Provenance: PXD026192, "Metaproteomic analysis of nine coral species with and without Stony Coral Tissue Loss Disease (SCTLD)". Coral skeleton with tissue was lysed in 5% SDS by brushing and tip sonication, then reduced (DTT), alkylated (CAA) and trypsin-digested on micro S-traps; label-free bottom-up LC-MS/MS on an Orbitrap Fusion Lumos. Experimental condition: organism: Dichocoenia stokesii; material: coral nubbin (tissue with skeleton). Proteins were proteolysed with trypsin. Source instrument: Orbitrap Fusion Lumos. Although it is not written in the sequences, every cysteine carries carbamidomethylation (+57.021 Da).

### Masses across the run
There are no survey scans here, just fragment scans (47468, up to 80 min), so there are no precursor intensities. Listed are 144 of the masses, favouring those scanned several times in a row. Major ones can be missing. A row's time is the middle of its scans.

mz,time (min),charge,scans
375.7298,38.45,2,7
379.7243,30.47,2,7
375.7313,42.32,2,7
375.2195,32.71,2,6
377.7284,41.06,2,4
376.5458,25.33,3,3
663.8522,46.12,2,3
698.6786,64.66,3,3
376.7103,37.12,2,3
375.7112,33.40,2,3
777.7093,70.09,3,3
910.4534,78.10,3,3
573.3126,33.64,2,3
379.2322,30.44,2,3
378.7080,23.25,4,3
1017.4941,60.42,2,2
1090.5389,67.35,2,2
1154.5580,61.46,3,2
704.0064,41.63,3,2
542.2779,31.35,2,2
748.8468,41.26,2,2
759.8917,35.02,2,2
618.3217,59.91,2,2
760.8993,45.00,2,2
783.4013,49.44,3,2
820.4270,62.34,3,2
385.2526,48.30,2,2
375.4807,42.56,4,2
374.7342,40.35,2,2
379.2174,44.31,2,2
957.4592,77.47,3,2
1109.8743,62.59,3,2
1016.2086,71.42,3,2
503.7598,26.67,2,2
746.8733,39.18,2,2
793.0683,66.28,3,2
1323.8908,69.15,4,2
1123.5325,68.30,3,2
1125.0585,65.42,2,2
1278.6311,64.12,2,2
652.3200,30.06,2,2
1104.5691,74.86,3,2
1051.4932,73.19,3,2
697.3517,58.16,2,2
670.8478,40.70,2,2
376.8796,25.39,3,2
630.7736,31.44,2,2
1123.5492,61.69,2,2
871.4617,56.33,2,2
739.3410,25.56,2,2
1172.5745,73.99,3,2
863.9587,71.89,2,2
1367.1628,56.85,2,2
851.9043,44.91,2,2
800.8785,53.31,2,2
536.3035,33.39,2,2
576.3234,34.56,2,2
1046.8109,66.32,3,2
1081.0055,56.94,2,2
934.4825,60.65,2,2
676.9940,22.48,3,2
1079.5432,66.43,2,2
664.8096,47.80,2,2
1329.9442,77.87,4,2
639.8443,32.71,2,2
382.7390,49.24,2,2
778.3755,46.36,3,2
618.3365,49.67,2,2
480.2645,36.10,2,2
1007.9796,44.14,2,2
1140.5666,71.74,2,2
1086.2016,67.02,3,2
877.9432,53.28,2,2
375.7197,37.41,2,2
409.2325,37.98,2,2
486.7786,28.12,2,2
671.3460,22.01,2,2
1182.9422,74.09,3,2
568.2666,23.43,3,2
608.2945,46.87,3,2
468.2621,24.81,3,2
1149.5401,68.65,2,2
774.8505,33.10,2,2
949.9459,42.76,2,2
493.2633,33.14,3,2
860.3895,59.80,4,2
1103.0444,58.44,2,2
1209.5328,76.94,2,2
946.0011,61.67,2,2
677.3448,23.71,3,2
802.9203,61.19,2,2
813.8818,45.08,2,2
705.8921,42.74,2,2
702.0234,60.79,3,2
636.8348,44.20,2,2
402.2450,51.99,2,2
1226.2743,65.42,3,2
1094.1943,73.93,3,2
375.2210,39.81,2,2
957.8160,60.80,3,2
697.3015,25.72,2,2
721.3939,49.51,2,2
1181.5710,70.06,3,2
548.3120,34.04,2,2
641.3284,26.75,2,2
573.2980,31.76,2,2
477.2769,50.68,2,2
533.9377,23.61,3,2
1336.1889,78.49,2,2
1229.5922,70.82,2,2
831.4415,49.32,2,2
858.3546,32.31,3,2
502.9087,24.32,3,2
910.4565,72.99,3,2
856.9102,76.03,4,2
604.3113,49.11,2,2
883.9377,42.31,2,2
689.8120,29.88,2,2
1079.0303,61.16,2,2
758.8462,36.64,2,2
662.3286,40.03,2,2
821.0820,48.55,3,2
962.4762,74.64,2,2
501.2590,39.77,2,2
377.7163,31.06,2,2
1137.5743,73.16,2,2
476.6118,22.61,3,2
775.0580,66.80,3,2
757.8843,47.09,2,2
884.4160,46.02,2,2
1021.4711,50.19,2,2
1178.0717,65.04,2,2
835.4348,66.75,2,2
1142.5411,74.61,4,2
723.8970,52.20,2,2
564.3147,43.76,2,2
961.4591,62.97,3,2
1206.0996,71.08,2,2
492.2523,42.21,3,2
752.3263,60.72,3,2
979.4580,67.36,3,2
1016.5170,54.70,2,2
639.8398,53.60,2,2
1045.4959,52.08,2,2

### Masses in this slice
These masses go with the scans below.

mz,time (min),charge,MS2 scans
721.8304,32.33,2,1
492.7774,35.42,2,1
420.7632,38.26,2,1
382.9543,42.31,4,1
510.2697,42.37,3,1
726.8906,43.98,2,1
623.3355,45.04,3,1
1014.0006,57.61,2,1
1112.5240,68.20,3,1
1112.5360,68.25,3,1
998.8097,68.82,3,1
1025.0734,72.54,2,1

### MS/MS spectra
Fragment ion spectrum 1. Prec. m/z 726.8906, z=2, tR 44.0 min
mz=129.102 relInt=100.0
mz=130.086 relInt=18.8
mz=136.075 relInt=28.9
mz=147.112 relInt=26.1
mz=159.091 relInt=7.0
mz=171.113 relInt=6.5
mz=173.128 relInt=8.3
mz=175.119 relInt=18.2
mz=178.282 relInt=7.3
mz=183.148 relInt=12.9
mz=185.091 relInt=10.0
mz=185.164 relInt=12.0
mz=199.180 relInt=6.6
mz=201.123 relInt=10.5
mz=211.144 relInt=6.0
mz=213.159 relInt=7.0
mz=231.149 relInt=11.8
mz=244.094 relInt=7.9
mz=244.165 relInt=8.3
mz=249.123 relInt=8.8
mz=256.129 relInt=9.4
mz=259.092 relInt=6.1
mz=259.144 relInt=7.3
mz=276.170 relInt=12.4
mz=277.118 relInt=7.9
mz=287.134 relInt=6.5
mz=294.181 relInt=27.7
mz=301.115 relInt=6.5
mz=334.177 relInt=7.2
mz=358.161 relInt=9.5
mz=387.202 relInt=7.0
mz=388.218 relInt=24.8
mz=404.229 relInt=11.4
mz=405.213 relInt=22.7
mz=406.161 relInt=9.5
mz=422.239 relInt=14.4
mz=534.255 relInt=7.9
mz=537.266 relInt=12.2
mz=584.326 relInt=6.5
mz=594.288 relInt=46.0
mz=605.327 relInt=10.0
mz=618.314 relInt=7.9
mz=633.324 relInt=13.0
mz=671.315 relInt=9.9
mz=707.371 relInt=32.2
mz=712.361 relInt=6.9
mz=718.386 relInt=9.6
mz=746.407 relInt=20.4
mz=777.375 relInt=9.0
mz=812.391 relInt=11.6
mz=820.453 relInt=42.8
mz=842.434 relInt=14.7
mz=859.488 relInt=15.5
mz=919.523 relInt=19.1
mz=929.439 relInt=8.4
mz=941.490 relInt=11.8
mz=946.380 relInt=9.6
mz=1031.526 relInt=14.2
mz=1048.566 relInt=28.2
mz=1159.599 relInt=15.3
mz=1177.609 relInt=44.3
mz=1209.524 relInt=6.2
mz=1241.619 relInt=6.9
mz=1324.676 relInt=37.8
Rank 1: KFEEVLLGDQFK - high
Peak identities:
mz=129.102 relInt=100.0 id=y1-H2O+
mz=130.086 relInt=18.8 id=y1-NH3+
mz=136.075 relInt=28.9 id=none
mz=147.112 relInt=26.1 id=y1+
mz=159.091 relInt=7.0 id=none
mz=171.113 relInt=6.5 id=internal LG
mz=173.128 relInt=8.3 id=none
mz=175.119 relInt=18.2 id=none
mz=178.282 relInt=7.3 id=none
mz=183.148 relInt=12.9 id=none
mz=185.091 relInt=10.0 id=none
mz=185.164 relInt=12.0 id=internal VL-CO
mz=199.180 relInt=6.6 id=none
mz=201.123 relInt=10.5 id=none
mz=211.144 relInt=6.0 id=none
mz=213.159 relInt=7.0 id=internal VL
mz=231.149 relInt=11.8 id=none
mz=244.094 relInt=7.9 id=internal DQ
mz=244.165 relInt=8.3 id=none
mz=249.123 relInt=8.8 id=internal FE-CO
mz=256.129 relInt=9.4 id=none
mz=259.092 relInt=6.1 id=internal EE
mz=259.144 relInt=7.3 id=b2-NH3+
mz=276.170 relInt=12.4 id=b2+
mz=277.118 relInt=7.9 id=internal FE
mz=287.134 relInt=6.5 id=none
mz=294.181 relInt=27.7 id=y2+
mz=301.115 relInt=6.5 id=internal GDQ
mz=334.177 relInt=7.2 id=none
mz=358.161 relInt=9.5 id=internal EEV
mz=387.202 relInt=7.0 id=b3-H2O+
mz=388.218 relInt=24.8 id=none
mz=404.229 relInt=11.4 id=y3-H2O+
mz=405.213 relInt=22.7 id=b3+
mz=406.161 relInt=9.5 id=internal FEE
mz=422.239 relInt=14.4 id=y3+
mz=534.255 relInt=7.9 id=b4+
mz=537.266 relInt=12.2 id=y4+
mz=584.326 relInt=6.5 id=none
mz=594.288 relInt=46.0 id=y5+
mz=605.327 relInt=10.0 id=a5+
mz=618.314 relInt=7.9 id=none
mz=633.324 relInt=13.0 id=b5+
mz=671.315 relInt=9.9 id=none
mz=707.371 relInt=32.2 id=y6+
mz=712.361 relInt=6.9 id=none
mz=718.386 relInt=9.6 id=none
mz=746.407 relInt=20.4 id=b6+
mz=777.375 relInt=9.0 id=none
mz=812.391 relInt=11.6 id=none
mz=820.453 relInt=42.8 id=y7+
mz=842.434 relInt=14.7 id=none
mz=859.488 relInt=15.5 id=b7+
mz=919.523 relInt=19.1 id=y8+
mz=929.439 relInt=8.4 id=none
mz=941.490 relInt=11.8 id=none
mz=946.380 relInt=9.6 id=none
mz=1031.526 relInt=14.2 id=none
mz=1048.566 relInt=28.2 id=y9+
mz=1159.599 relInt=15.3 id=b10+
mz=1177.609 relInt=44.3 id=y10+
mz=1209.524 relInt=6.2 id=none
mz=1241.619 relInt=6.9 id=none
mz=1324.676 relInt=37.8 id=y11+

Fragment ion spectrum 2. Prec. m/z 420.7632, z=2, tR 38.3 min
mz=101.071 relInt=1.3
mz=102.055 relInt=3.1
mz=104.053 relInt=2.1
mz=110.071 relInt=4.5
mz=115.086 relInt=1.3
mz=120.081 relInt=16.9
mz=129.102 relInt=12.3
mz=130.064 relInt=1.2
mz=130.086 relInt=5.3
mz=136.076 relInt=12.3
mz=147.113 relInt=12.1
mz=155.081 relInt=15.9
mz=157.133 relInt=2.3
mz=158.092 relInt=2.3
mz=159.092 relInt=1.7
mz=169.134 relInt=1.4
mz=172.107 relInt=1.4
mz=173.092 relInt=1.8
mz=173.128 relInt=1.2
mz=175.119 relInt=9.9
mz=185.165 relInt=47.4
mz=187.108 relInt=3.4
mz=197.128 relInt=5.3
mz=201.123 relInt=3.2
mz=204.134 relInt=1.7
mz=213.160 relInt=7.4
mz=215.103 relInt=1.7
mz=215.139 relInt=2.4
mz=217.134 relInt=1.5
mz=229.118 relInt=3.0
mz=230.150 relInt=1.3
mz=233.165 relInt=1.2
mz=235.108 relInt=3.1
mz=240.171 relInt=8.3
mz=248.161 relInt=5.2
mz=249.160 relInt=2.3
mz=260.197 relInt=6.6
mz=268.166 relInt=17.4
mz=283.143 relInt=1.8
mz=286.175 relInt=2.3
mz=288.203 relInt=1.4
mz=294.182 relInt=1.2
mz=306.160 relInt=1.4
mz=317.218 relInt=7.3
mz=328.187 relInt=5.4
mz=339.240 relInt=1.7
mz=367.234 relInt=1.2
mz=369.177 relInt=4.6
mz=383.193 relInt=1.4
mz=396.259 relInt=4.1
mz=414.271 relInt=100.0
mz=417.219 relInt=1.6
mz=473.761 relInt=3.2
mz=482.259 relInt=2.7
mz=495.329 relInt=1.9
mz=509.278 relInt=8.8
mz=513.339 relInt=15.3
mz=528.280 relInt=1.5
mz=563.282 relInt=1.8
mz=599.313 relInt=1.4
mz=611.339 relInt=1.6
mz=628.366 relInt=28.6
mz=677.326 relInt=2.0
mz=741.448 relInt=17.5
Rank 1: VLDVPGIK - high
Peak identities:
mz=101.071 relInt=1.3 id=none
mz=102.055 relInt=3.1 id=none
mz=104.053 relInt=2.1 id=none
mz=110.071 relInt=4.5 id=none
mz=115.086 relInt=1.3 id=none
mz=120.081 relInt=16.9 id=none
mz=129.102 relInt=12.3 id=y1-H2O+
mz=130.064 relInt=1.2 id=none
mz=130.086 relInt=5.3 id=y1-NH3+
mz=136.076 relInt=12.3 id=none
mz=147.113 relInt=12.1 id=y1+
mz=155.081 relInt=15.9 id=internal PG
mz=157.133 relInt=2.3 id=none
mz=158.092 relInt=2.3 id=none
mz=159.092 relInt=1.7 id=none
mz=169.134 relInt=1.4 id=internal VP-CO
mz=172.107 relInt=1.4 id=none
mz=173.092 relInt=1.8 id=none
mz=173.128 relInt=1.2 id=none
mz=175.119 relInt=9.9 id=none
mz=185.165 relInt=47.4 id=a2+
mz=187.108 relInt=3.4 id=internal DV-CO
mz=197.128 relInt=5.3 id=internal VP
mz=201.123 relInt=3.2 id=internal LD-CO
mz=204.134 relInt=1.7 id=none
mz=213.160 relInt=7.4 id=b2+
mz=215.103 relInt=1.7 id=internal DV
mz=215.139 relInt=2.4 id=none
mz=217.134 relInt=1.5 id=none
mz=229.118 relInt=3.0 id=internal LD
mz=230.150 relInt=1.3 id=none
mz=233.165 relInt=1.2 id=none
mz=235.108 relInt=3.1 id=none
mz=240.171 relInt=8.3 id=none
mz=248.161 relInt=5.2 id=none
mz=249.160 relInt=2.3 id=none
mz=260.197 relInt=6.6 id=y2+
mz=268.166 relInt=17.4 id=internal PGI
mz=283.143 relInt=1.8 id=none
mz=286.175 relInt=2.3 id=none
mz=288.203 relInt=1.4 id=none
mz=294.182 relInt=1.2 id=none
mz=306.160 relInt=1.4 id=none
mz=317.218 relInt=7.3 id=y3+
mz=328.187 relInt=5.4 id=b3+
mz=339.240 relInt=1.7 id=none
mz=367.234 relInt=1.2 id=internal VPGI
mz=369.177 relInt=4.6 id=internal DVPG
mz=383.193 relInt=1.4 id=none
mz=396.259 relInt=4.1 id=y4-H2O+
mz=414.271 relInt=100.0 id=y4+
mz=417.219 relInt=1.6 id=none
mz=473.761 relInt=3.2 id=none
mz=482.259 relInt=2.7 id=none
mz=495.329 relInt=1.9 id=none
mz=509.278 relInt=8.8 id=none
mz=513.339 relInt=15.3 id=y5+
mz=528.280 relInt=1.5 id=none
mz=563.282 relInt=1.8 id=none
mz=599.313 relInt=1.4 id=none
mz=611.339 relInt=1.6 id=y6-NH3+
mz=628.366 relInt=28.6 id=y6+
mz=677.326 relInt=2.0 id=none
mz=741.448 relInt=17.5 id=y7+

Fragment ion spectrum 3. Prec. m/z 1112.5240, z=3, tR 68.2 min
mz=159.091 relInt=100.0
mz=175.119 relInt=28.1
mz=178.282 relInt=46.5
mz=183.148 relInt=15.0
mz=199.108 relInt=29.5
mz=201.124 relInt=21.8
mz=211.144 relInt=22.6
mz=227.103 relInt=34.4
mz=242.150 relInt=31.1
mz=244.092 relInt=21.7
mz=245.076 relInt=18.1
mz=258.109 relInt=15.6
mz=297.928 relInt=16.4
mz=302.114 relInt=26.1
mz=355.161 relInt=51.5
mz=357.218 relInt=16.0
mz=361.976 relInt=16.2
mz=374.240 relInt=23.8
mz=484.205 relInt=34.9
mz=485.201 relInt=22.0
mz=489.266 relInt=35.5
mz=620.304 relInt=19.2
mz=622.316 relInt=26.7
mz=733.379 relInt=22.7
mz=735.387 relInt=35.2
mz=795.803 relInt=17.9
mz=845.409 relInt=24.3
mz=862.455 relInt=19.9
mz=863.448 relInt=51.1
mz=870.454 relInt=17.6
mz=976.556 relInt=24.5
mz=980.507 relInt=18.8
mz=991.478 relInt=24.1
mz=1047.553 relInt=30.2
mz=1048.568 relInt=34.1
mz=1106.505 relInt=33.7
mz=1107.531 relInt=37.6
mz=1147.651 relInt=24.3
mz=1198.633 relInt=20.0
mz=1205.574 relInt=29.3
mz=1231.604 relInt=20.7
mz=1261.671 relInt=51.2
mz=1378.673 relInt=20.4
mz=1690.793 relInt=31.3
Rank 1: IQLWGHQIAVDWAEPEQEVDEEIMDQVK - fairly high
Peak identities:
mz=159.091 relInt=100.0 id=imm(W)
mz=175.119 relInt=28.1 id=none
mz=178.282 relInt=46.5 id=none
mz=183.148 relInt=15.0 id=none
mz=199.108 relInt=29.5 id=internal EP-CO
mz=201.124 relInt=21.8 id=none
mz=211.144 relInt=22.6 id=none
mz=227.103 relInt=34.4 id=internal EP
mz=242.150 relInt=31.1 id=b2+
mz=244.092 relInt=21.7 id=internal DQ
mz=245.076 relInt=18.1 id=internal DE
mz=258.109 relInt=15.6 id=internal EQ
mz=297.928 relInt=16.4 id=none
mz=302.114 relInt=26.1 id=internal DW
mz=355.161 relInt=51.5 id=internal PEQ
mz=357.218 relInt=16.0 id=y3-NH3+
mz=361.976 relInt=16.2 id=none
mz=374.240 relInt=23.8 id=y3+
mz=484.205 relInt=34.9 id=internal EPEQ
mz=485.201 relInt=22.0 id=none
mz=489.266 relInt=35.5 id=y4+
mz=620.304 relInt=19.2 id=y5+
mz=622.316 relInt=26.7 id=none
mz=733.379 relInt=22.7 id=y6+
mz=735.387 relInt=35.2 id=b6+
mz=795.803 relInt=17.9 id=none
mz=845.409 relInt=24.3 id=y7-NH3+
mz=862.455 relInt=19.9 id=none
mz=863.448 relInt=51.1 id=b7+
mz=870.454 relInt=17.6 id=none
mz=976.556 relInt=24.5 id=none
mz=980.507 relInt=18.8 id=none
mz=991.478 relInt=24.1 id=y8+
mz=1047.553 relInt=30.2 id=b9+
mz=1048.568 relInt=34.1 id=none
mz=1106.505 relInt=33.7 id=y9+
mz=1107.531 relInt=37.6 id=none
mz=1147.651 relInt=24.3 id=none
mz=1198.633 relInt=20.0 id=none
mz=1205.574 relInt=29.3 id=y10+
mz=1231.604 relInt=20.7 id=none
mz=1261.671 relInt=51.2 id=b11+
mz=1378.673 relInt=20.4 id=none
mz=1690.793 relInt=31.3 id=none

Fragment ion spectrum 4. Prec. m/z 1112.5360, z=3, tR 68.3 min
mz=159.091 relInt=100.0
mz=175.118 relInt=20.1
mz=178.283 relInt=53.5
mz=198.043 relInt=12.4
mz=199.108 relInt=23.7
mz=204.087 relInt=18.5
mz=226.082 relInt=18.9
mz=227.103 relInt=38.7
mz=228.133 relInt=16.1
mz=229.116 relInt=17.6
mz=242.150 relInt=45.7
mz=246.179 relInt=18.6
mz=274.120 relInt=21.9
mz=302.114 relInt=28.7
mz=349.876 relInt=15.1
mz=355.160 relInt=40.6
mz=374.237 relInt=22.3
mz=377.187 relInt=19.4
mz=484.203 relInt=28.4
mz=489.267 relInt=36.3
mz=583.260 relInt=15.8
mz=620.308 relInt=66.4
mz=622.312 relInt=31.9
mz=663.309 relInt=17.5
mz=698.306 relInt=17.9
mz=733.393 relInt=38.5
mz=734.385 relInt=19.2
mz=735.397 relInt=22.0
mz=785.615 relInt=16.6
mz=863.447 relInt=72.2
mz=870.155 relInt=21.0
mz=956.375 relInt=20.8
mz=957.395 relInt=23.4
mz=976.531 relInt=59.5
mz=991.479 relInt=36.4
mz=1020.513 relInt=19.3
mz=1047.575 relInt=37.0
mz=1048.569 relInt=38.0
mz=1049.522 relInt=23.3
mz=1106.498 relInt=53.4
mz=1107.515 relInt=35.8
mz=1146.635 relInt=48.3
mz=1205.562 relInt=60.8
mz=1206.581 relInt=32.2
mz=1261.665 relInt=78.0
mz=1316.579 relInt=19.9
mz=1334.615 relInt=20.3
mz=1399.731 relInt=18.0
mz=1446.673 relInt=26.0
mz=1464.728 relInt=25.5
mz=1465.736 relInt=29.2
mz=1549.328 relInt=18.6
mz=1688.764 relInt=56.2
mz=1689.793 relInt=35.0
Same precursor as scan 3 and at about the same time. Recurring here: scan 3's b11+, y3+, y4+, y5+, y6+, y8+, y9+ and y10+.
Rank 1: IQLWGHQIAVDWAEPEQEVDEEIMDQVK - high
Peak identities:
mz=159.091 relInt=100.0 id=imm(W)
mz=175.118 relInt=20.1 id=none
mz=178.283 relInt=53.5 id=none
mz=198.043 relInt=12.4 id=none
mz=199.108 relInt=23.7 id=internal EP-CO
mz=204.087 relInt=18.5 id=none
mz=226.082 relInt=18.9 id=none
mz=227.103 relInt=38.7 id=internal EP
mz=228.133 relInt=16.1 id=internal QV
mz=229.116 relInt=17.6 id=internal EV
mz=242.150 relInt=45.7 id=b2+
mz=246.179 relInt=18.6 id=y2+
mz=274.120 relInt=21.9 id=internal DW-CO
mz=302.114 relInt=28.7 id=internal DW
mz=349.876 relInt=15.1 id=none
mz=355.160 relInt=40.6 id=internal PEQ
mz=374.237 relInt=22.3 id=y3+
mz=377.187 relInt=19.4 id=none
mz=484.203 relInt=28.4 id=internal EPEQ
mz=489.267 relInt=36.3 id=y4+
mz=583.260 relInt=15.8 id=none
mz=620.308 relInt=66.4 id=y5+
mz=622.312 relInt=31.9 id=none
mz=663.309 relInt=17.5 id=none
mz=698.306 relInt=17.9 id=none
mz=733.393 relInt=38.5 id=y6+
mz=734.385 relInt=19.2 id=none
mz=735.397 relInt=22.0 id=b6+
mz=785.615 relInt=16.6 id=none
mz=863.447 relInt=72.2 id=b7+
mz=870.155 relInt=21.0 id=none
mz=956.375 relInt=20.8 id=none
mz=957.395 relInt=23.4 id=none
mz=976.531 relInt=59.5 id=b8+
mz=991.479 relInt=36.4 id=y8+
mz=1020.513 relInt=19.3 id=none
mz=1047.575 relInt=37.0 id=b9+
mz=1048.569 relInt=38.0 id=b9+ 13C
mz=1049.522 relInt=23.3 id=none
mz=1106.498 relInt=53.4 id=y9+
mz=1107.515 relInt=35.8 id=none
mz=1146.635 relInt=48.3 id=b10+
mz=1205.562 relInt=60.8 id=y10+
mz=1206.581 relInt=32.2 id=none
mz=1261.665 relInt=78.0 id=b11+
mz=1316.579 relInt=19.9 id=y11-H2O+
mz=1334.615 relInt=20.3 id=y11+
mz=1399.731 relInt=18.0 id=none
mz=1446.673 relInt=26.0 id=none
mz=1464.728 relInt=25.5 id=none
mz=1465.736 relInt=29.2 id=none
mz=1549.328 relInt=18.6 id=none
mz=1688.764 relInt=56.2 id=y14+
mz=1689.793 relInt=35.0 id=none

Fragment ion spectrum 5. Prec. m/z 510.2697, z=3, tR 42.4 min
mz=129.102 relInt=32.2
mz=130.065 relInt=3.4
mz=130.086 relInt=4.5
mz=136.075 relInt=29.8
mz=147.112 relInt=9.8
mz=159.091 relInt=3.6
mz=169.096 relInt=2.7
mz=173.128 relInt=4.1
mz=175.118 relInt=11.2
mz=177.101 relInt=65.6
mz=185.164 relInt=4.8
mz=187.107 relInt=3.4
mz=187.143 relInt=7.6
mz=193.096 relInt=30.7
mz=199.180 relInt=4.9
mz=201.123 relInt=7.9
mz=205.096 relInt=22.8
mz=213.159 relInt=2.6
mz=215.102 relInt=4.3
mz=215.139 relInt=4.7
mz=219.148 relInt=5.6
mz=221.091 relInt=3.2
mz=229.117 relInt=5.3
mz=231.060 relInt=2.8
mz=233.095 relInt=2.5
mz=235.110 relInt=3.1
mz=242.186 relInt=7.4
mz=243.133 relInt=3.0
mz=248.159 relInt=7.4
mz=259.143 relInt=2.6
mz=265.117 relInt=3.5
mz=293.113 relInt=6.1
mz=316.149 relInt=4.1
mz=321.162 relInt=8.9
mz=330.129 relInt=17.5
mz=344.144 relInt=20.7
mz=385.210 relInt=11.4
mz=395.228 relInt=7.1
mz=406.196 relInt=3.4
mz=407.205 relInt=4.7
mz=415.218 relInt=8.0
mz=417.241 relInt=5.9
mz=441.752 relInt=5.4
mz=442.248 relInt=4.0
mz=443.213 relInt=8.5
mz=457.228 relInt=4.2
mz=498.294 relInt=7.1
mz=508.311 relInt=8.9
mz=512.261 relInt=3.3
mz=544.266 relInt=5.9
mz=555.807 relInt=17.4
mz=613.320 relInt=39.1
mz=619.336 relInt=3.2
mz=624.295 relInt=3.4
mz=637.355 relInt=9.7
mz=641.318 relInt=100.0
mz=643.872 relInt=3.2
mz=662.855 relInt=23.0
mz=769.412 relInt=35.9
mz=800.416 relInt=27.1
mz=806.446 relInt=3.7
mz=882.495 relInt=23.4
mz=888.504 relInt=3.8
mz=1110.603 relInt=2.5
Rank 1: GFVDDIIKPHMTR - high
Peak identities:
mz=129.102 relInt=32.2 id=none
mz=130.065 relInt=3.4 id=none
mz=130.086 relInt=4.5 id=none
mz=136.075 relInt=29.8 id=none
mz=147.112 relInt=9.8 id=none
mz=159.091 relInt=3.6 id=none
mz=169.096 relInt=2.7 id=none
mz=173.128 relInt=4.1 id=none
mz=175.118 relInt=11.2 id=y1+
mz=177.101 relInt=65.6 id=a2+
mz=185.164 relInt=4.8 id=none
mz=187.107 relInt=3.4 id=internal VD-CO
mz=187.143 relInt=7.6 id=none
mz=193.096 relInt=30.7 id=none
mz=199.180 relInt=4.9 id=none
mz=201.123 relInt=7.9 id=internal DI-CO
mz=205.096 relInt=22.8 id=b2+
mz=213.159 relInt=2.6 id=none
mz=215.102 relInt=4.3 id=internal VD
mz=215.139 relInt=4.7 id=none
mz=219.148 relInt=5.6 id=none
mz=221.091 relInt=3.2 id=none
mz=229.117 relInt=5.3 id=internal DI
mz=231.060 relInt=2.8 id=internal DD
mz=233.095 relInt=2.5 id=internal MT
mz=235.110 relInt=3.1 id=none
mz=242.186 relInt=7.4 id=internal IK
mz=243.133 relInt=3.0 id=none
mz=248.159 relInt=7.4 id=none
mz=259.143 relInt=2.6 id=y2-NH3+
mz=265.117 relInt=3.5 id=none
mz=293.113 relInt=6.1 id=none
mz=316.149 relInt=4.1 id=none
mz=321.162 relInt=8.9 id=y5++
mz=330.129 relInt=17.5 id=internal VDD
mz=344.144 relInt=20.7 id=internal DDI
mz=385.210 relInt=11.4 id=y6++
mz=395.228 relInt=7.1 id=none
mz=406.196 relInt=3.4 id=none
mz=407.205 relInt=4.7 id=y3+
mz=415.218 relInt=8.0 id=none
mz=417.241 relInt=5.9 id=none
mz=441.752 relInt=5.4 id=y7++
mz=442.248 relInt=4.0 id=none
mz=443.213 relInt=8.5 id=internal VDDI
mz=457.228 relInt=4.2 id=internal DDII
mz=498.294 relInt=7.1 id=y8++
mz=508.311 relInt=8.9 id=none
mz=512.261 relInt=3.3 id=none
mz=544.266 relInt=5.9 id=y4+
mz=555.807 relInt=17.4 id=y9++
mz=613.320 relInt=39.1 id=y10++
mz=619.336 relInt=3.2 id=none
mz=624.295 relInt=3.4 id=y5-NH3+
mz=637.355 relInt=9.7 id=none
mz=641.318 relInt=100.0 id=y5+
mz=643.872 relInt=3.2 id=none
mz=662.855 relInt=23.0 id=y11++
mz=769.412 relInt=35.9 id=y6+
mz=800.416 relInt=27.1 id=none
mz=806.446 relInt=3.7 id=none
mz=882.495 relInt=23.4 id=y7+
mz=888.504 relInt=3.8 id=none
mz=1110.603 relInt=2.5 id=y9+

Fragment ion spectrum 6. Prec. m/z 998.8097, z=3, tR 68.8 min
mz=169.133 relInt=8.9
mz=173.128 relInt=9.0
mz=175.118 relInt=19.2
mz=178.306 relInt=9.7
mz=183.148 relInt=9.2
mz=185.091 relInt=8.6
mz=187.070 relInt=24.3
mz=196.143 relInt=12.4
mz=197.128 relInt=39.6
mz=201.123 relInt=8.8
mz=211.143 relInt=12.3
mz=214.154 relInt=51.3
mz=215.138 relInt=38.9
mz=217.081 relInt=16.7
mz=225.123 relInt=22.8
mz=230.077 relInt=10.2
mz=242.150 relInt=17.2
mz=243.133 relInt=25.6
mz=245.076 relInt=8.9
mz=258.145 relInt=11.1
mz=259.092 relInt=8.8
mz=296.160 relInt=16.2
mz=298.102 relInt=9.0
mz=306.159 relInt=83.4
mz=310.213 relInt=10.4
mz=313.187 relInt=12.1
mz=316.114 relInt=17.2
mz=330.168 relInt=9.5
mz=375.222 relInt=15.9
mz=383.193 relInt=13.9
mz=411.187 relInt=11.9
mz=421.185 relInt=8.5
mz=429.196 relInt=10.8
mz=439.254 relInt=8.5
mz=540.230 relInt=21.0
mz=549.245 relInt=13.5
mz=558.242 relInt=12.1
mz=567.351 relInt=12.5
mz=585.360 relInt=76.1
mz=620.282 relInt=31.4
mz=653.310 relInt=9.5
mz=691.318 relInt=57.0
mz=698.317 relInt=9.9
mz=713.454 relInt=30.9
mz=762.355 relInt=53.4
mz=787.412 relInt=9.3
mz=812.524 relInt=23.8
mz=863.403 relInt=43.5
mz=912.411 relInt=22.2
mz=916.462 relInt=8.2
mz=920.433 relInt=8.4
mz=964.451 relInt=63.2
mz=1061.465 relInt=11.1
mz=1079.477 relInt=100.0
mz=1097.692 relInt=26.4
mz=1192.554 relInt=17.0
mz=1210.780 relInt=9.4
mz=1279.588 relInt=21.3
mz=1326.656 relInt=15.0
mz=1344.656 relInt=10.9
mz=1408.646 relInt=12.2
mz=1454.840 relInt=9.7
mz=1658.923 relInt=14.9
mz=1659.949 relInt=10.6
Rank 1: ELGEELESLKSELEESIDTTAAAQDMR - high
Peak identities:
mz=169.133 relInt=8.9 id=none
mz=173.128 relInt=9.0 id=internal SL-CO
mz=175.118 relInt=19.2 id=y1+
mz=178.306 relInt=9.7 id=none
mz=183.148 relInt=9.2 id=none
mz=185.091 relInt=8.6 id=none
mz=187.070 relInt=24.3 id=internal GE
mz=196.143 relInt=12.4 id=none
mz=197.128 relInt=39.6 id=none
mz=201.123 relInt=8.8 id=internal SL
mz=211.143 relInt=12.3 id=none
mz=214.154 relInt=51.3 id=none
mz=215.138 relInt=38.9 id=a2+
mz=217.081 relInt=16.7 id=internal ES
mz=225.123 relInt=22.8 id=b2-H2O+
mz=230.077 relInt=10.2 id=none
mz=242.150 relInt=17.2 id=none
mz=243.133 relInt=25.6 id=b2+
mz=245.076 relInt=8.9 id=none
mz=258.145 relInt=11.1 id=none
mz=259.092 relInt=8.8 id=internal EE
mz=296.160 relInt=16.2 id=none
mz=298.102 relInt=9.0 id=internal GEE-H2O
mz=306.159 relInt=83.4 id=y2+
mz=310.213 relInt=10.4 id=none
mz=313.187 relInt=12.1 id=none
mz=316.114 relInt=17.2 id=internal GEE
mz=330.168 relInt=9.5 id=internal LES
mz=375.222 relInt=15.9 id=none
mz=383.193 relInt=13.9 id=none
mz=411.187 relInt=11.9 id=b4-H2O+
mz=421.185 relInt=8.5 id=y3+
mz=429.196 relInt=10.8 id=b4+
mz=439.254 relInt=8.5 id=none
mz=540.230 relInt=21.0 id=b5-H2O+
mz=549.245 relInt=13.5 id=y4+
mz=558.242 relInt=12.1 id=b5+
mz=567.351 relInt=12.5 id=none
mz=585.360 relInt=76.1 id=none
mz=620.282 relInt=31.4 id=y5+
mz=653.310 relInt=9.5 id=b6-H2O+
mz=691.318 relInt=57.0 id=y6+
mz=698.317 relInt=9.9 id=none
mz=713.454 relInt=30.9 id=none
mz=762.355 relInt=53.4 id=y7+
mz=787.412 relInt=9.3 id=none
mz=812.524 relInt=23.8 id=none
mz=863.403 relInt=43.5 id=y8+
mz=912.411 relInt=22.2 id=none
mz=916.462 relInt=8.2 id=none
mz=920.433 relInt=8.4 id=none
mz=964.451 relInt=63.2 id=y9+
mz=1061.465 relInt=11.1 id=y10-H2O+
mz=1079.477 relInt=100.0 id=y10+
mz=1097.692 relInt=26.4 id=none
mz=1192.554 relInt=17.0 id=y11+
mz=1210.780 relInt=9.4 id=none
mz=1279.588 relInt=21.3 id=y12+
mz=1326.656 relInt=15.0 id=none
mz=1344.656 relInt=10.9 id=b12+
mz=1408.646 relInt=12.2 id=y13+
mz=1454.840 relInt=9.7 id=none
mz=1658.923 relInt=14.9 id=none
mz=1659.949 relInt=10.6 id=none

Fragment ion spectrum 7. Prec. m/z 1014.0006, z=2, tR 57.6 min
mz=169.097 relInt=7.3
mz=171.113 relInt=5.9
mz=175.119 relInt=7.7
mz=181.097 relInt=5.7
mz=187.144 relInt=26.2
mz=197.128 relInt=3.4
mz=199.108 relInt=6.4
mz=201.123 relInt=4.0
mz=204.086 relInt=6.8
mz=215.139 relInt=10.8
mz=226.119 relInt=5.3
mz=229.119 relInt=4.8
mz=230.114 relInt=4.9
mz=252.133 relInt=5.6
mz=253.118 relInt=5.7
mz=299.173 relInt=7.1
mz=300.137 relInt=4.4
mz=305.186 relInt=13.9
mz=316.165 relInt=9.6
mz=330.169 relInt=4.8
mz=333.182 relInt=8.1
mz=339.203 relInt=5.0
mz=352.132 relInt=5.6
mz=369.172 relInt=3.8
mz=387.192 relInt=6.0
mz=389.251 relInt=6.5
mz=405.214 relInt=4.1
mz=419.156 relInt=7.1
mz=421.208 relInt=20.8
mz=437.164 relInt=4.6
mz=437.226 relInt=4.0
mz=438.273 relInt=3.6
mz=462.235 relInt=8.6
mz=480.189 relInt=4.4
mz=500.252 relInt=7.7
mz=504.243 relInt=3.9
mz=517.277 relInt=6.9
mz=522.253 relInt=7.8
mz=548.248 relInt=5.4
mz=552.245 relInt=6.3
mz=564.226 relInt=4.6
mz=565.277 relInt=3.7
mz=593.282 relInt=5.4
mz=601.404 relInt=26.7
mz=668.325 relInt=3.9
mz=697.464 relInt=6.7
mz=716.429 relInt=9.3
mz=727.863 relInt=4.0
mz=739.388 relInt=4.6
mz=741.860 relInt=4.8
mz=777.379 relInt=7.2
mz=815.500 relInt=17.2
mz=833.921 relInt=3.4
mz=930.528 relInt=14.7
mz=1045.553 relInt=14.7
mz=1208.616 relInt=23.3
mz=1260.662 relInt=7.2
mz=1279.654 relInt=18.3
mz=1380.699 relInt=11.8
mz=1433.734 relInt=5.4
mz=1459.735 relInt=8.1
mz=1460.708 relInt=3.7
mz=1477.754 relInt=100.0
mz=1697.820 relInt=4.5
Rank 1: SIEGYPTAYDDVDLVTIR - high
Peak identities:
mz=169.097 relInt=7.3 id=none
mz=171.113 relInt=5.9 id=internal PT-CO
mz=175.119 relInt=7.7 id=y1+
mz=181.097 relInt=5.7 id=internal PT-H2O
mz=187.144 relInt=26.2 id=internal TI-CO
mz=197.128 relInt=3.4 id=internal TI-H2O
mz=199.108 relInt=6.4 id=internal PT
mz=201.123 relInt=4.0 id=b2+
mz=204.086 relInt=6.8 id=none
mz=215.139 relInt=10.8 id=internal TI
mz=226.119 relInt=5.3 id=none
mz=229.119 relInt=4.8 id=internal DL
mz=230.114 relInt=4.9 id=none
mz=252.133 relInt=5.6 id=none
mz=253.118 relInt=5.7 id=none
mz=299.173 relInt=7.1 id=none
mz=300.137 relInt=4.4 id=none
mz=305.186 relInt=13.9 id=none
mz=316.165 relInt=9.6 id=none
mz=330.169 relInt=4.8 id=b3+
mz=333.182 relInt=8.1 id=none
mz=339.203 relInt=5.0 id=none
mz=352.132 relInt=5.6 id=none
mz=369.172 relInt=3.8 id=none
mz=387.192 relInt=6.0 id=b4+
mz=389.251 relInt=6.5 id=y3+
mz=405.214 relInt=4.1 id=none
mz=419.156 relInt=7.1 id=none
mz=421.208 relInt=20.8 id=none
mz=437.164 relInt=4.6 id=none
mz=437.226 relInt=4.0 id=none
mz=438.273 relInt=3.6 id=none
mz=462.235 relInt=8.6 id=none
mz=480.189 relInt=4.4 id=none
mz=500.252 relInt=7.7 id=none
mz=504.243 relInt=3.9 id=none
mz=517.277 relInt=6.9 id=none
mz=522.253 relInt=7.8 id=none
mz=548.248 relInt=5.4 id=none
mz=552.245 relInt=6.3 id=none
mz=564.226 relInt=4.6 id=none
mz=565.277 relInt=3.7 id=none
mz=593.282 relInt=5.4 id=none
mz=601.404 relInt=26.7 id=y5+
mz=668.325 relInt=3.9 id=none
mz=697.464 relInt=6.7 id=none
mz=716.429 relInt=9.3 id=y6+
mz=727.863 relInt=4.0 id=none
mz=739.388 relInt=4.6 id=y13++
mz=741.860 relInt=4.8 id=none
mz=777.379 relInt=7.2 id=none
mz=815.500 relInt=17.2 id=y7+
mz=833.921 relInt=3.4 id=none
mz=930.528 relInt=14.7 id=y8+
mz=1045.553 relInt=14.7 id=y9+
mz=1208.616 relInt=23.3 id=y10+
mz=1260.662 relInt=7.2 id=none
mz=1279.654 relInt=18.3 id=y11+
mz=1380.699 relInt=11.8 id=y12+
mz=1433.734 relInt=5.4 id=none
mz=1459.735 relInt=8.1 id=y13-H2O+
mz=1460.708 relInt=3.7 id=none
mz=1477.754 relInt=100.0 id=y13+
mz=1697.820 relInt=4.5 id=none

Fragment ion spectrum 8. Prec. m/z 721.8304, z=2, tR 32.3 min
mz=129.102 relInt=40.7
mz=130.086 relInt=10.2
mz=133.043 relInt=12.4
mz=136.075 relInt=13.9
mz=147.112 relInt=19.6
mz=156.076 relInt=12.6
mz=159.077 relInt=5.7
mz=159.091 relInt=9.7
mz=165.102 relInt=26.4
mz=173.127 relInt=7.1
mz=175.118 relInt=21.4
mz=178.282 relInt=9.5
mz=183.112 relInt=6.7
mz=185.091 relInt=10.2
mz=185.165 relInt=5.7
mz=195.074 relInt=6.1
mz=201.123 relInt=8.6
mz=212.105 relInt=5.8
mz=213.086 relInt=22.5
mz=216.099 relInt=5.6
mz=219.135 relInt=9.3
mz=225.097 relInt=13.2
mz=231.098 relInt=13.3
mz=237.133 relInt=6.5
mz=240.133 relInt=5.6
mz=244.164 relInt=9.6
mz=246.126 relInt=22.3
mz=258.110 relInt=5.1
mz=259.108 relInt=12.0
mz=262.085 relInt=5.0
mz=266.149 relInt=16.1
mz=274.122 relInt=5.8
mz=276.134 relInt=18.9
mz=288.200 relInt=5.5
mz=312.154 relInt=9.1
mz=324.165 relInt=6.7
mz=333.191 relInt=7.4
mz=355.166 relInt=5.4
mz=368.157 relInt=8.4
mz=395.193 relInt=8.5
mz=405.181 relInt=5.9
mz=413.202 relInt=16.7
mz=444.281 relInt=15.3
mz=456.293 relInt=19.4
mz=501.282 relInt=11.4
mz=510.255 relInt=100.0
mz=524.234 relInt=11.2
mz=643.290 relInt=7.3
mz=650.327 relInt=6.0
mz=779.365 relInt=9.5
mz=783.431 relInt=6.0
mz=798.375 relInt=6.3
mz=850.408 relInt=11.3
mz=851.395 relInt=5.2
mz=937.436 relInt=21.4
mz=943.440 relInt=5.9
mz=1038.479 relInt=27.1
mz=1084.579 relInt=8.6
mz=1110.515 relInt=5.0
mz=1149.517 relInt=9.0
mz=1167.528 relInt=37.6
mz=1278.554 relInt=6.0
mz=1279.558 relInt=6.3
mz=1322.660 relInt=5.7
Rank 1: FQETSAEFEQAR - high
Peak identities:
mz=129.102 relInt=40.7 id=none
mz=130.086 relInt=10.2 id=none
mz=133.043 relInt=12.4 id=none
mz=136.075 relInt=13.9 id=none
mz=147.112 relInt=19.6 id=none
mz=156.076 relInt=12.6 id=none
mz=159.077 relInt=5.7 id=none
mz=159.091 relInt=9.7 id=none
mz=165.102 relInt=26.4 id=none
mz=173.127 relInt=7.1 id=none
mz=175.118 relInt=21.4 id=y1+
mz=178.282 relInt=9.5 id=none
mz=183.112 relInt=6.7 id=none
mz=185.091 relInt=10.2 id=none
mz=185.165 relInt=5.7 id=none
mz=195.074 relInt=6.1 id=none
mz=201.123 relInt=8.6 id=none
mz=212.105 relInt=5.8 id=none
mz=213.086 relInt=22.5 id=none
mz=216.099 relInt=5.6 id=none
mz=219.135 relInt=9.3 id=none
mz=225.097 relInt=13.2 id=none
mz=231.098 relInt=13.3 id=none
mz=237.133 relInt=6.5 id=none
mz=240.133 relInt=5.6 id=none
mz=244.164 relInt=9.6 id=none
mz=246.126 relInt=22.3 id=none
mz=258.110 relInt=5.1 id=none
mz=259.108 relInt=12.0 id=b2-NH3+
mz=262.085 relInt=5.0 id=none
mz=266.149 relInt=16.1 id=none
mz=274.122 relInt=5.8 id=none
mz=276.134 relInt=18.9 id=b2+
mz=288.200 relInt=5.5 id=none
mz=312.154 relInt=9.1 id=none
mz=324.165 relInt=6.7 id=none
mz=333.191 relInt=7.4 id=none
mz=355.166 relInt=5.4 id=none
mz=368.157 relInt=8.4 id=none
mz=395.193 relInt=8.5 id=none
mz=405.181 relInt=5.9 id=b3+
mz=413.202 relInt=16.7 id=none
mz=444.281 relInt=15.3 id=none
mz=456.293 relInt=19.4 id=none
mz=501.282 relInt=11.4 id=none
mz=510.255 relInt=100.0 id=none
mz=524.234 relInt=11.2 id=none
mz=643.290 relInt=7.3 id=none
mz=650.327 relInt=6.0 id=y5+
mz=779.365 relInt=9.5 id=y6+
mz=783.431 relInt=6.0 id=none
mz=798.375 relInt=6.3 id=none
mz=850.408 relInt=11.3 id=y7+
mz=851.395 relInt=5.2 id=none
mz=937.436 relInt=21.4 id=y8+
mz=943.440 relInt=5.9 id=none
mz=1038.479 relInt=27.1 id=y9+
mz=1084.579 relInt=8.6 id=none
mz=1110.515 relInt=5.0 id=none
mz=1149.517 relInt=9.0 id=y10-H2O+
mz=1167.528 relInt=37.6 id=y10+
mz=1278.554 relInt=6.0 id=y11-NH3+
mz=1279.558 relInt=6.3 id=y11-NH3+ 13C
mz=1322.660 relInt=5.7 id=none

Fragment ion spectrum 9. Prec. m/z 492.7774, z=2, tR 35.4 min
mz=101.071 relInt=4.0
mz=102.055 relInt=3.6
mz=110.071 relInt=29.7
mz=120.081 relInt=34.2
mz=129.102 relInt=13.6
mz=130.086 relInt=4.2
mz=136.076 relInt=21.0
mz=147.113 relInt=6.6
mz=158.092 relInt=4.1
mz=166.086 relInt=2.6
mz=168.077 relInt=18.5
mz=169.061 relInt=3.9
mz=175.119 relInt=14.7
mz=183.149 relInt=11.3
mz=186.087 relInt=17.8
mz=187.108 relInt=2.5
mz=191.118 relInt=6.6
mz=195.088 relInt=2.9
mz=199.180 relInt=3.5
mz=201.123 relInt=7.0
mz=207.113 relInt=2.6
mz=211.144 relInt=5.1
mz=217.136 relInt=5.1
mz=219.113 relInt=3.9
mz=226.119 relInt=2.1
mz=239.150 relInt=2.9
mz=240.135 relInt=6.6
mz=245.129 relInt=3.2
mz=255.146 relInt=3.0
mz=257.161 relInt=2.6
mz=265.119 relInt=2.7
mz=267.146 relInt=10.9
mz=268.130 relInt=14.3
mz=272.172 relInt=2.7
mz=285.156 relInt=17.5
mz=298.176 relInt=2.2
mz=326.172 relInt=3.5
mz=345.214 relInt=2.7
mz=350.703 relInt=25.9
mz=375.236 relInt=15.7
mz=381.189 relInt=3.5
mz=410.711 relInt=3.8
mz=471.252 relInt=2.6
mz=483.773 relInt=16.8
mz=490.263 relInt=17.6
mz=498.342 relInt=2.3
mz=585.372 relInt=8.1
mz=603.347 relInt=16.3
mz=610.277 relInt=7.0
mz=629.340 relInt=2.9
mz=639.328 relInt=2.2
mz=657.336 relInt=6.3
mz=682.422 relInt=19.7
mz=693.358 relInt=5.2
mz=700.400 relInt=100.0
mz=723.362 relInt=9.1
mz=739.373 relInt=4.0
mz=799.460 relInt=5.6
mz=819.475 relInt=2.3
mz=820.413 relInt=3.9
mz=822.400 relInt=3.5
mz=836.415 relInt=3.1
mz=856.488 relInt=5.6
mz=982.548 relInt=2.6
Rank 1: QGVPLN[Deamidated]SLR - high
Peak identities:
mz=101.071 relInt=4.0 id=a1+
mz=102.055 relInt=3.6 id=none
mz=110.071 relInt=29.7 id=none
mz=120.081 relInt=34.2 id=none
mz=129.102 relInt=13.6 id=none
mz=130.086 relInt=4.2 id=none
mz=136.076 relInt=21.0 id=none
mz=147.113 relInt=6.6 id=none
mz=158.092 relInt=4.1 id=a2+
mz=166.086 relInt=2.6 id=none
mz=168.077 relInt=18.5 id=b2-H2O+
mz=169.061 relInt=3.9 id=b2-NH3+
mz=175.119 relInt=14.7 id=y1+
mz=183.149 relInt=11.3 id=internal PL-CO
mz=186.087 relInt=17.8 id=b2+
mz=187.108 relInt=2.5 id=none
mz=191.118 relInt=6.6 id=none
mz=195.088 relInt=2.9 id=none
mz=199.180 relInt=3.5 id=none
mz=201.123 relInt=7.0 id=internal SL
mz=207.113 relInt=2.6 id=none
mz=211.144 relInt=5.1 id=internal PL
mz=217.136 relInt=5.1 id=none
mz=219.113 relInt=3.9 id=none
mz=226.119 relInt=2.1 id=none
mz=239.150 relInt=2.9 id=none
mz=240.135 relInt=6.6 id=none
mz=245.129 relInt=3.2 id=none
mz=255.146 relInt=3.0 id=none
mz=257.161 relInt=2.6 id=a3+
mz=265.119 relInt=2.7 id=none
mz=267.146 relInt=10.9 id=b3-H2O+
mz=268.130 relInt=14.3 id=b3-NH3+
mz=272.172 relInt=2.7 id=none
mz=285.156 relInt=17.5 id=b3+
mz=298.176 relInt=2.2 id=none
mz=326.172 relInt=3.5 id=internal PLN[Deamidated]
mz=345.214 relInt=2.7 id=none
mz=350.703 relInt=25.9 id=y6++
mz=375.236 relInt=15.7 id=y3+
mz=381.189 relInt=3.5 id=none
mz=410.711 relInt=3.8 id=none
mz=471.252 relInt=2.6 id=none
mz=483.773 relInt=16.8 id=p-H2O++
mz=490.263 relInt=17.6 id=y4+
mz=498.342 relInt=2.3 id=none
mz=585.372 relInt=8.1 id=none
mz=603.347 relInt=16.3 id=y5+
mz=610.277 relInt=7.0 id=none
mz=629.340 relInt=2.9 id=none
mz=639.328 relInt=2.2 id=none
mz=657.336 relInt=6.3 id=none
mz=682.422 relInt=19.7 id=none
mz=693.358 relInt=5.2 id=none
mz=700.400 relInt=100.0 id=y6+
mz=723.362 relInt=9.1 id=none
mz=739.373 relInt=4.0 id=none
mz=799.460 relInt=5.6 id=none
mz=819.475 relInt=2.3 id=none
mz=820.413 relInt=3.9 id=none
mz=822.400 relInt=3.5 id=none
mz=836.415 relInt=3.1 id=none
mz=856.488 relInt=5.6 id=y8+
mz=982.548 relInt=2.6 id=none

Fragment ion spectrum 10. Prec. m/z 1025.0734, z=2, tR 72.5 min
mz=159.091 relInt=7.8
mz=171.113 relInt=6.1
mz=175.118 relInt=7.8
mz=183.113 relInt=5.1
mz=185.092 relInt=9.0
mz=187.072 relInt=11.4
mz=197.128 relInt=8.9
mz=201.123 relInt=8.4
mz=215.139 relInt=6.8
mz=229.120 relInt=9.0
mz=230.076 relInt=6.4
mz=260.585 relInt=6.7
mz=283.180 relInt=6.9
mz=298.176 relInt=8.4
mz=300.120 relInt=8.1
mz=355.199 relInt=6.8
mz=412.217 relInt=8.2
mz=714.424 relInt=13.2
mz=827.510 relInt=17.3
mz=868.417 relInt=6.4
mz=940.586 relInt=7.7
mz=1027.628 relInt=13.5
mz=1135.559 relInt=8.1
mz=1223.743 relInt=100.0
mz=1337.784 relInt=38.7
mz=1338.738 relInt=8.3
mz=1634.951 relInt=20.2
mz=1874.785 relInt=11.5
Rank 1: GEIDPSLNPVSILGQILQR - high
Peak identities:
mz=159.091 relInt=7.8 id=none
mz=171.113 relInt=6.1 id=internal LG
mz=175.118 relInt=7.8 id=y1+
mz=183.113 relInt=5.1 id=internal SL-H2O
mz=185.092 relInt=9.0 id=internal PS
mz=187.072 relInt=11.4 id=b2+
mz=197.128 relInt=8.9 id=internal PV
mz=201.123 relInt=8.4 id=internal SL
mz=215.139 relInt=6.8 id=none
mz=229.120 relInt=9.0 id=internal ID
mz=230.076 relInt=6.4 id=none
mz=260.585 relInt=6.7 id=none
mz=283.180 relInt=6.9 id=none
mz=298.176 relInt=8.4 id=internal PSL
mz=300.120 relInt=8.1 id=internal DPS
mz=355.199 relInt=6.8 id=none
mz=412.217 relInt=8.2 id=internal PSLN
mz=714.424 relInt=13.2 id=y6+
mz=827.510 relInt=17.3 id=y7+
mz=868.417 relInt=6.4 id=none
mz=940.586 relInt=7.7 id=y8+
mz=1027.628 relInt=13.5 id=y9+
mz=1135.559 relInt=8.1 id=none
mz=1223.743 relInt=100.0 id=y11+
mz=1337.784 relInt=38.7 id=y12+
mz=1338.738 relInt=8.3 id=none
mz=1634.951 relInt=20.2 id=y15+
mz=1874.785 relInt=11.5 id=none

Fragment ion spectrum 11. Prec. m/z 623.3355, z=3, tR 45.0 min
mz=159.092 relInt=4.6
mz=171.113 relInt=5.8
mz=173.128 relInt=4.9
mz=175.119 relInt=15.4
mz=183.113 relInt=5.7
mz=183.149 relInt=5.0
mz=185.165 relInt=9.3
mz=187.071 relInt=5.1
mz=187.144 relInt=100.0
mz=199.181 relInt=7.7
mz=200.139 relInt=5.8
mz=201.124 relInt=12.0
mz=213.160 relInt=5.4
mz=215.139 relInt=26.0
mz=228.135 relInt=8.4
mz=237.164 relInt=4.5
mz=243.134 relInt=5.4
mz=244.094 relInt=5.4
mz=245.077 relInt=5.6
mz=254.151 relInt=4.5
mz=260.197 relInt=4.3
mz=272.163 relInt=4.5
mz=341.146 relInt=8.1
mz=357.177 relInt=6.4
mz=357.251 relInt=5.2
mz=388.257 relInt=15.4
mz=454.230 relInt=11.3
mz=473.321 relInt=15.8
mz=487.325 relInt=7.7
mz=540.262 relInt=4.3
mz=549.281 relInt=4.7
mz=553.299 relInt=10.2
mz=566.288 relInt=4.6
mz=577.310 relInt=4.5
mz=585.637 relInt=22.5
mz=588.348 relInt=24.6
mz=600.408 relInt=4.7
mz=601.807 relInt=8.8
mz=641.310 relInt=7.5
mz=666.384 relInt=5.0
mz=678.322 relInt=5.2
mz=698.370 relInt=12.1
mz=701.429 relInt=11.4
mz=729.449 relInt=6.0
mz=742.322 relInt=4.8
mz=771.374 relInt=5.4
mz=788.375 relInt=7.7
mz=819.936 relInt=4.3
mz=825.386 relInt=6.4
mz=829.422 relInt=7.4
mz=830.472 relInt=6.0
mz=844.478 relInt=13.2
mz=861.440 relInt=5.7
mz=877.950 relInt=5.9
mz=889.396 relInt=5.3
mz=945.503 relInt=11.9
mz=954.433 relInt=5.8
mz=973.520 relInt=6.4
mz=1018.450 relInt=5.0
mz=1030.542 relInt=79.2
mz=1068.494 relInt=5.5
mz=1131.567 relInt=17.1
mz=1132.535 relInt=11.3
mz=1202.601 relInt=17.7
Rank 1: LPGGELVAGEDEIDGLKR - fairly high
Peak identities:
mz=159.092 relInt=4.6 id=none
mz=171.113 relInt=5.8 id=none
mz=173.128 relInt=4.9 id=none
mz=175.119 relInt=15.4 id=y1+
mz=183.113 relInt=5.7 id=none
mz=183.149 relInt=5.0 id=a2+
mz=185.165 relInt=9.3 id=none
mz=187.071 relInt=5.1 id=none
mz=187.144 relInt=100.0 id=none
mz=199.181 relInt=7.7 id=none
mz=200.139 relInt=5.8 id=y3-NH3++
mz=201.124 relInt=12.0 id=none
mz=213.160 relInt=5.4 id=none
mz=215.139 relInt=26.0 id=none
mz=228.135 relInt=8.4 id=internal VAG
mz=237.164 relInt=4.5 id=y4++
mz=243.134 relInt=5.4 id=none
mz=244.094 relInt=5.4 id=internal GGE
mz=245.077 relInt=5.6 id=none
mz=254.151 relInt=4.5 id=none
mz=260.197 relInt=4.3 id=none
mz=272.163 relInt=4.5 id=none
mz=341.146 relInt=8.1 id=internal PGGE
mz=357.177 relInt=6.4 id=internal GGEL
mz=357.251 relInt=5.2 id=none
mz=388.257 relInt=15.4 id=none
mz=454.230 relInt=11.3 id=b5+
mz=473.321 relInt=15.8 id=y4+
mz=487.325 relInt=7.7 id=none
mz=540.262 relInt=4.3 id=none
mz=549.281 relInt=4.7 id=none
mz=553.299 relInt=10.2 id=internal PGGELV
mz=566.288 relInt=4.6 id=y10++
mz=577.310 relInt=4.5 id=none
mz=585.637 relInt=22.5 id=y17+++
mz=588.348 relInt=24.6 id=y5+
mz=600.408 relInt=4.7 id=none
mz=601.807 relInt=8.8 id=y11++
mz=641.310 relInt=7.5 id=none
mz=666.384 relInt=5.0 id=b7+
mz=678.322 relInt=5.2 id=none
mz=698.370 relInt=12.1 id=none
mz=701.429 relInt=11.4 id=y6+
mz=729.449 relInt=6.0 id=none
mz=742.322 relInt=4.8 id=none
mz=771.374 relInt=5.4 id=none
mz=788.375 relInt=7.7 id=none
mz=819.936 relInt=4.3 id=none
mz=825.386 relInt=6.4 id=none
mz=829.422 relInt=7.4 id=y16++
mz=830.472 relInt=6.0 id=y7+
mz=844.478 relInt=13.2 id=none
mz=861.440 relInt=5.7 id=none
mz=877.950 relInt=5.9 id=y17++
mz=889.396 relInt=5.3 id=none
mz=945.503 relInt=11.9 id=y8+
mz=954.433 relInt=5.8 id=none
mz=973.520 relInt=6.4 id=none
mz=1018.450 relInt=5.0 id=none
mz=1030.542 relInt=79.2 id=none
mz=1068.494 relInt=5.5 id=none
mz=1131.567 relInt=17.1 id=y10+
mz=1132.535 relInt=11.3 id=none
mz=1202.601 relInt=17.7 id=y11+

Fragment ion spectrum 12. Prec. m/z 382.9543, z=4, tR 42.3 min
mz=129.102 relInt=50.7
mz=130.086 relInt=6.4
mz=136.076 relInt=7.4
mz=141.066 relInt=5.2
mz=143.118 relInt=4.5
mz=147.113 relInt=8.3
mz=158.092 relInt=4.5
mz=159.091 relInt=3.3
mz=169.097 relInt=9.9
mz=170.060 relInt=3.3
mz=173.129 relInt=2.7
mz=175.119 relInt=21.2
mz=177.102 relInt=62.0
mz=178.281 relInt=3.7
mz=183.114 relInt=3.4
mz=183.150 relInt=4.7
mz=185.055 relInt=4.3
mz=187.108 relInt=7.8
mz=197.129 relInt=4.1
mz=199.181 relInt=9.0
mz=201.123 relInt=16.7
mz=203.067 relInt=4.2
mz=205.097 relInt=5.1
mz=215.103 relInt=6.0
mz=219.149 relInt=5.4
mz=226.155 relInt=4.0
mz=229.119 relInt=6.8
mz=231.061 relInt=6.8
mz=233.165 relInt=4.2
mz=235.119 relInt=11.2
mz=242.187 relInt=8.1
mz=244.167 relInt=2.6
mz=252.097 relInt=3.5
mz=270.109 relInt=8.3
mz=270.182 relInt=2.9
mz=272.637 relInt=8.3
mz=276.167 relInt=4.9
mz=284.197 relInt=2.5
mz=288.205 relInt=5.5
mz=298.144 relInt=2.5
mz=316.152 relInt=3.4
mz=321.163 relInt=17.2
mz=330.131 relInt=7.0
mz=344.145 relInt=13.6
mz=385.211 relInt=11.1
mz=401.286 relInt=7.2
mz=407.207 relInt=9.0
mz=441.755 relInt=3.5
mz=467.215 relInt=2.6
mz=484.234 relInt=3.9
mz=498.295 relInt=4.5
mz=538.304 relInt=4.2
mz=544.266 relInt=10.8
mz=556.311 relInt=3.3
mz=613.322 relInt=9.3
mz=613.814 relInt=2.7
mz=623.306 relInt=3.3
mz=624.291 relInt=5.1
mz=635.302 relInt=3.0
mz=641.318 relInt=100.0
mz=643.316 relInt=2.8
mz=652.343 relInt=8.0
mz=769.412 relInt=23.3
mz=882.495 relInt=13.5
The same neutral mass as scan 5, in a different charge state and at about the same time. Shared peaks include scan 5's y5+, y5++, y6+, y6++, y7+, y7++, y8++ and y10++.
Rank 1: GFVDDIIKPHMTR - high
Peak identities:
mz=129.102 relInt=50.7 id=none
mz=130.086 relInt=6.4 id=none
mz=136.076 relInt=7.4 id=none
mz=141.066 relInt=5.2 id=none
mz=143.118 relInt=4.5 id=none
mz=147.113 relInt=8.3 id=none
mz=158.092 relInt=4.5 id=y1-NH3+
mz=159.091 relInt=3.3 id=none
mz=169.097 relInt=9.9 id=none
mz=170.060 relInt=3.3 id=none
mz=173.129 relInt=2.7 id=none
mz=175.119 relInt=21.2 id=y1+
mz=177.102 relInt=62.0 id=a2+
mz=178.281 relInt=3.7 id=none
mz=183.114 relInt=3.4 id=none
mz=183.150 relInt=4.7 id=none
mz=185.055 relInt=4.3 id=none
mz=187.108 relInt=7.8 id=internal VD-CO
mz=197.129 relInt=4.1 id=none
mz=199.181 relInt=9.0 id=none
mz=201.123 relInt=16.7 id=internal DI-CO
mz=203.067 relInt=4.2 id=internal DD-CO
mz=205.097 relInt=5.1 id=b2+
mz=215.103 relInt=6.0 id=internal VD
mz=219.149 relInt=5.4 id=none
mz=226.155 relInt=4.0 id=internal KP
mz=229.119 relInt=6.8 id=internal DI
mz=231.061 relInt=6.8 id=internal DD
mz=233.165 relInt=4.2 id=none
mz=235.119 relInt=11.2 id=internal PH
mz=242.187 relInt=8.1 id=internal IK
mz=244.167 relInt=2.6 id=none
mz=252.097 relInt=3.5 id=none
mz=270.109 relInt=8.3 id=none
mz=270.182 relInt=2.9 id=none
mz=272.637 relInt=8.3 id=y4++
mz=276.167 relInt=4.9 id=y2+
mz=284.197 relInt=2.5 id=none
mz=288.205 relInt=5.5 id=none
mz=298.144 relInt=2.5 id=none
mz=316.152 relInt=3.4 id=none
mz=321.163 relInt=17.2 id=y5++
mz=330.131 relInt=7.0 id=internal VDD
mz=344.145 relInt=13.6 id=internal DDI
mz=385.211 relInt=11.1 id=y6++
mz=401.286 relInt=7.2 id=none
mz=407.207 relInt=9.0 id=y3+
mz=441.755 relInt=3.5 id=y7++
mz=467.215 relInt=2.6 id=none
mz=484.234 relInt=3.9 id=none
mz=498.295 relInt=4.5 id=y8++
mz=538.304 relInt=4.2 id=none
mz=544.266 relInt=10.8 id=y4+
mz=556.311 relInt=3.3 id=none
mz=613.322 relInt=9.3 id=y10++
mz=613.814 relInt=2.7 id=none
mz=623.306 relInt=3.3 id=y5-H2O+
mz=624.291 relInt=5.1 id=y5-NH3+
mz=635.302 relInt=3.0 id=none
mz=641.318 relInt=100.0 id=y5+
mz=643.316 relInt=2.8 id=none
mz=652.343 relInt=8.0 id=none
mz=769.412 relInt=23.3 id=y6+
mz=882.495 relInt=13.5 id=y7+

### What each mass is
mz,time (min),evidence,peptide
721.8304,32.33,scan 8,FQETSAEFEQAR
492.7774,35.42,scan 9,QGVPLN[Deamidated]SLR
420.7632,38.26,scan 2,VLDVPGIK
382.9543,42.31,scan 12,GFVDDIIKPHMTR
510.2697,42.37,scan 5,GFVDDIIKPHMTR
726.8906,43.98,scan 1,KFEEVLLGDQFK
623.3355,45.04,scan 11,LPGGELVAGEDEIDGLKR
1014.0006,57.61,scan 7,SIEGYPTAYDDVDLVTIR
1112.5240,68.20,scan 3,IQLWGHQIAVDWAEPEQEVDEEIMDQVK
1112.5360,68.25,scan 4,IQLWGHQIAVDWAEPEQEVDEEIMDQVK
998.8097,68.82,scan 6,ELGEELESLKSELEESIDTTAAAQDMR
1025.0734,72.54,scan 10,GEIDPSLNPVSILGQILQR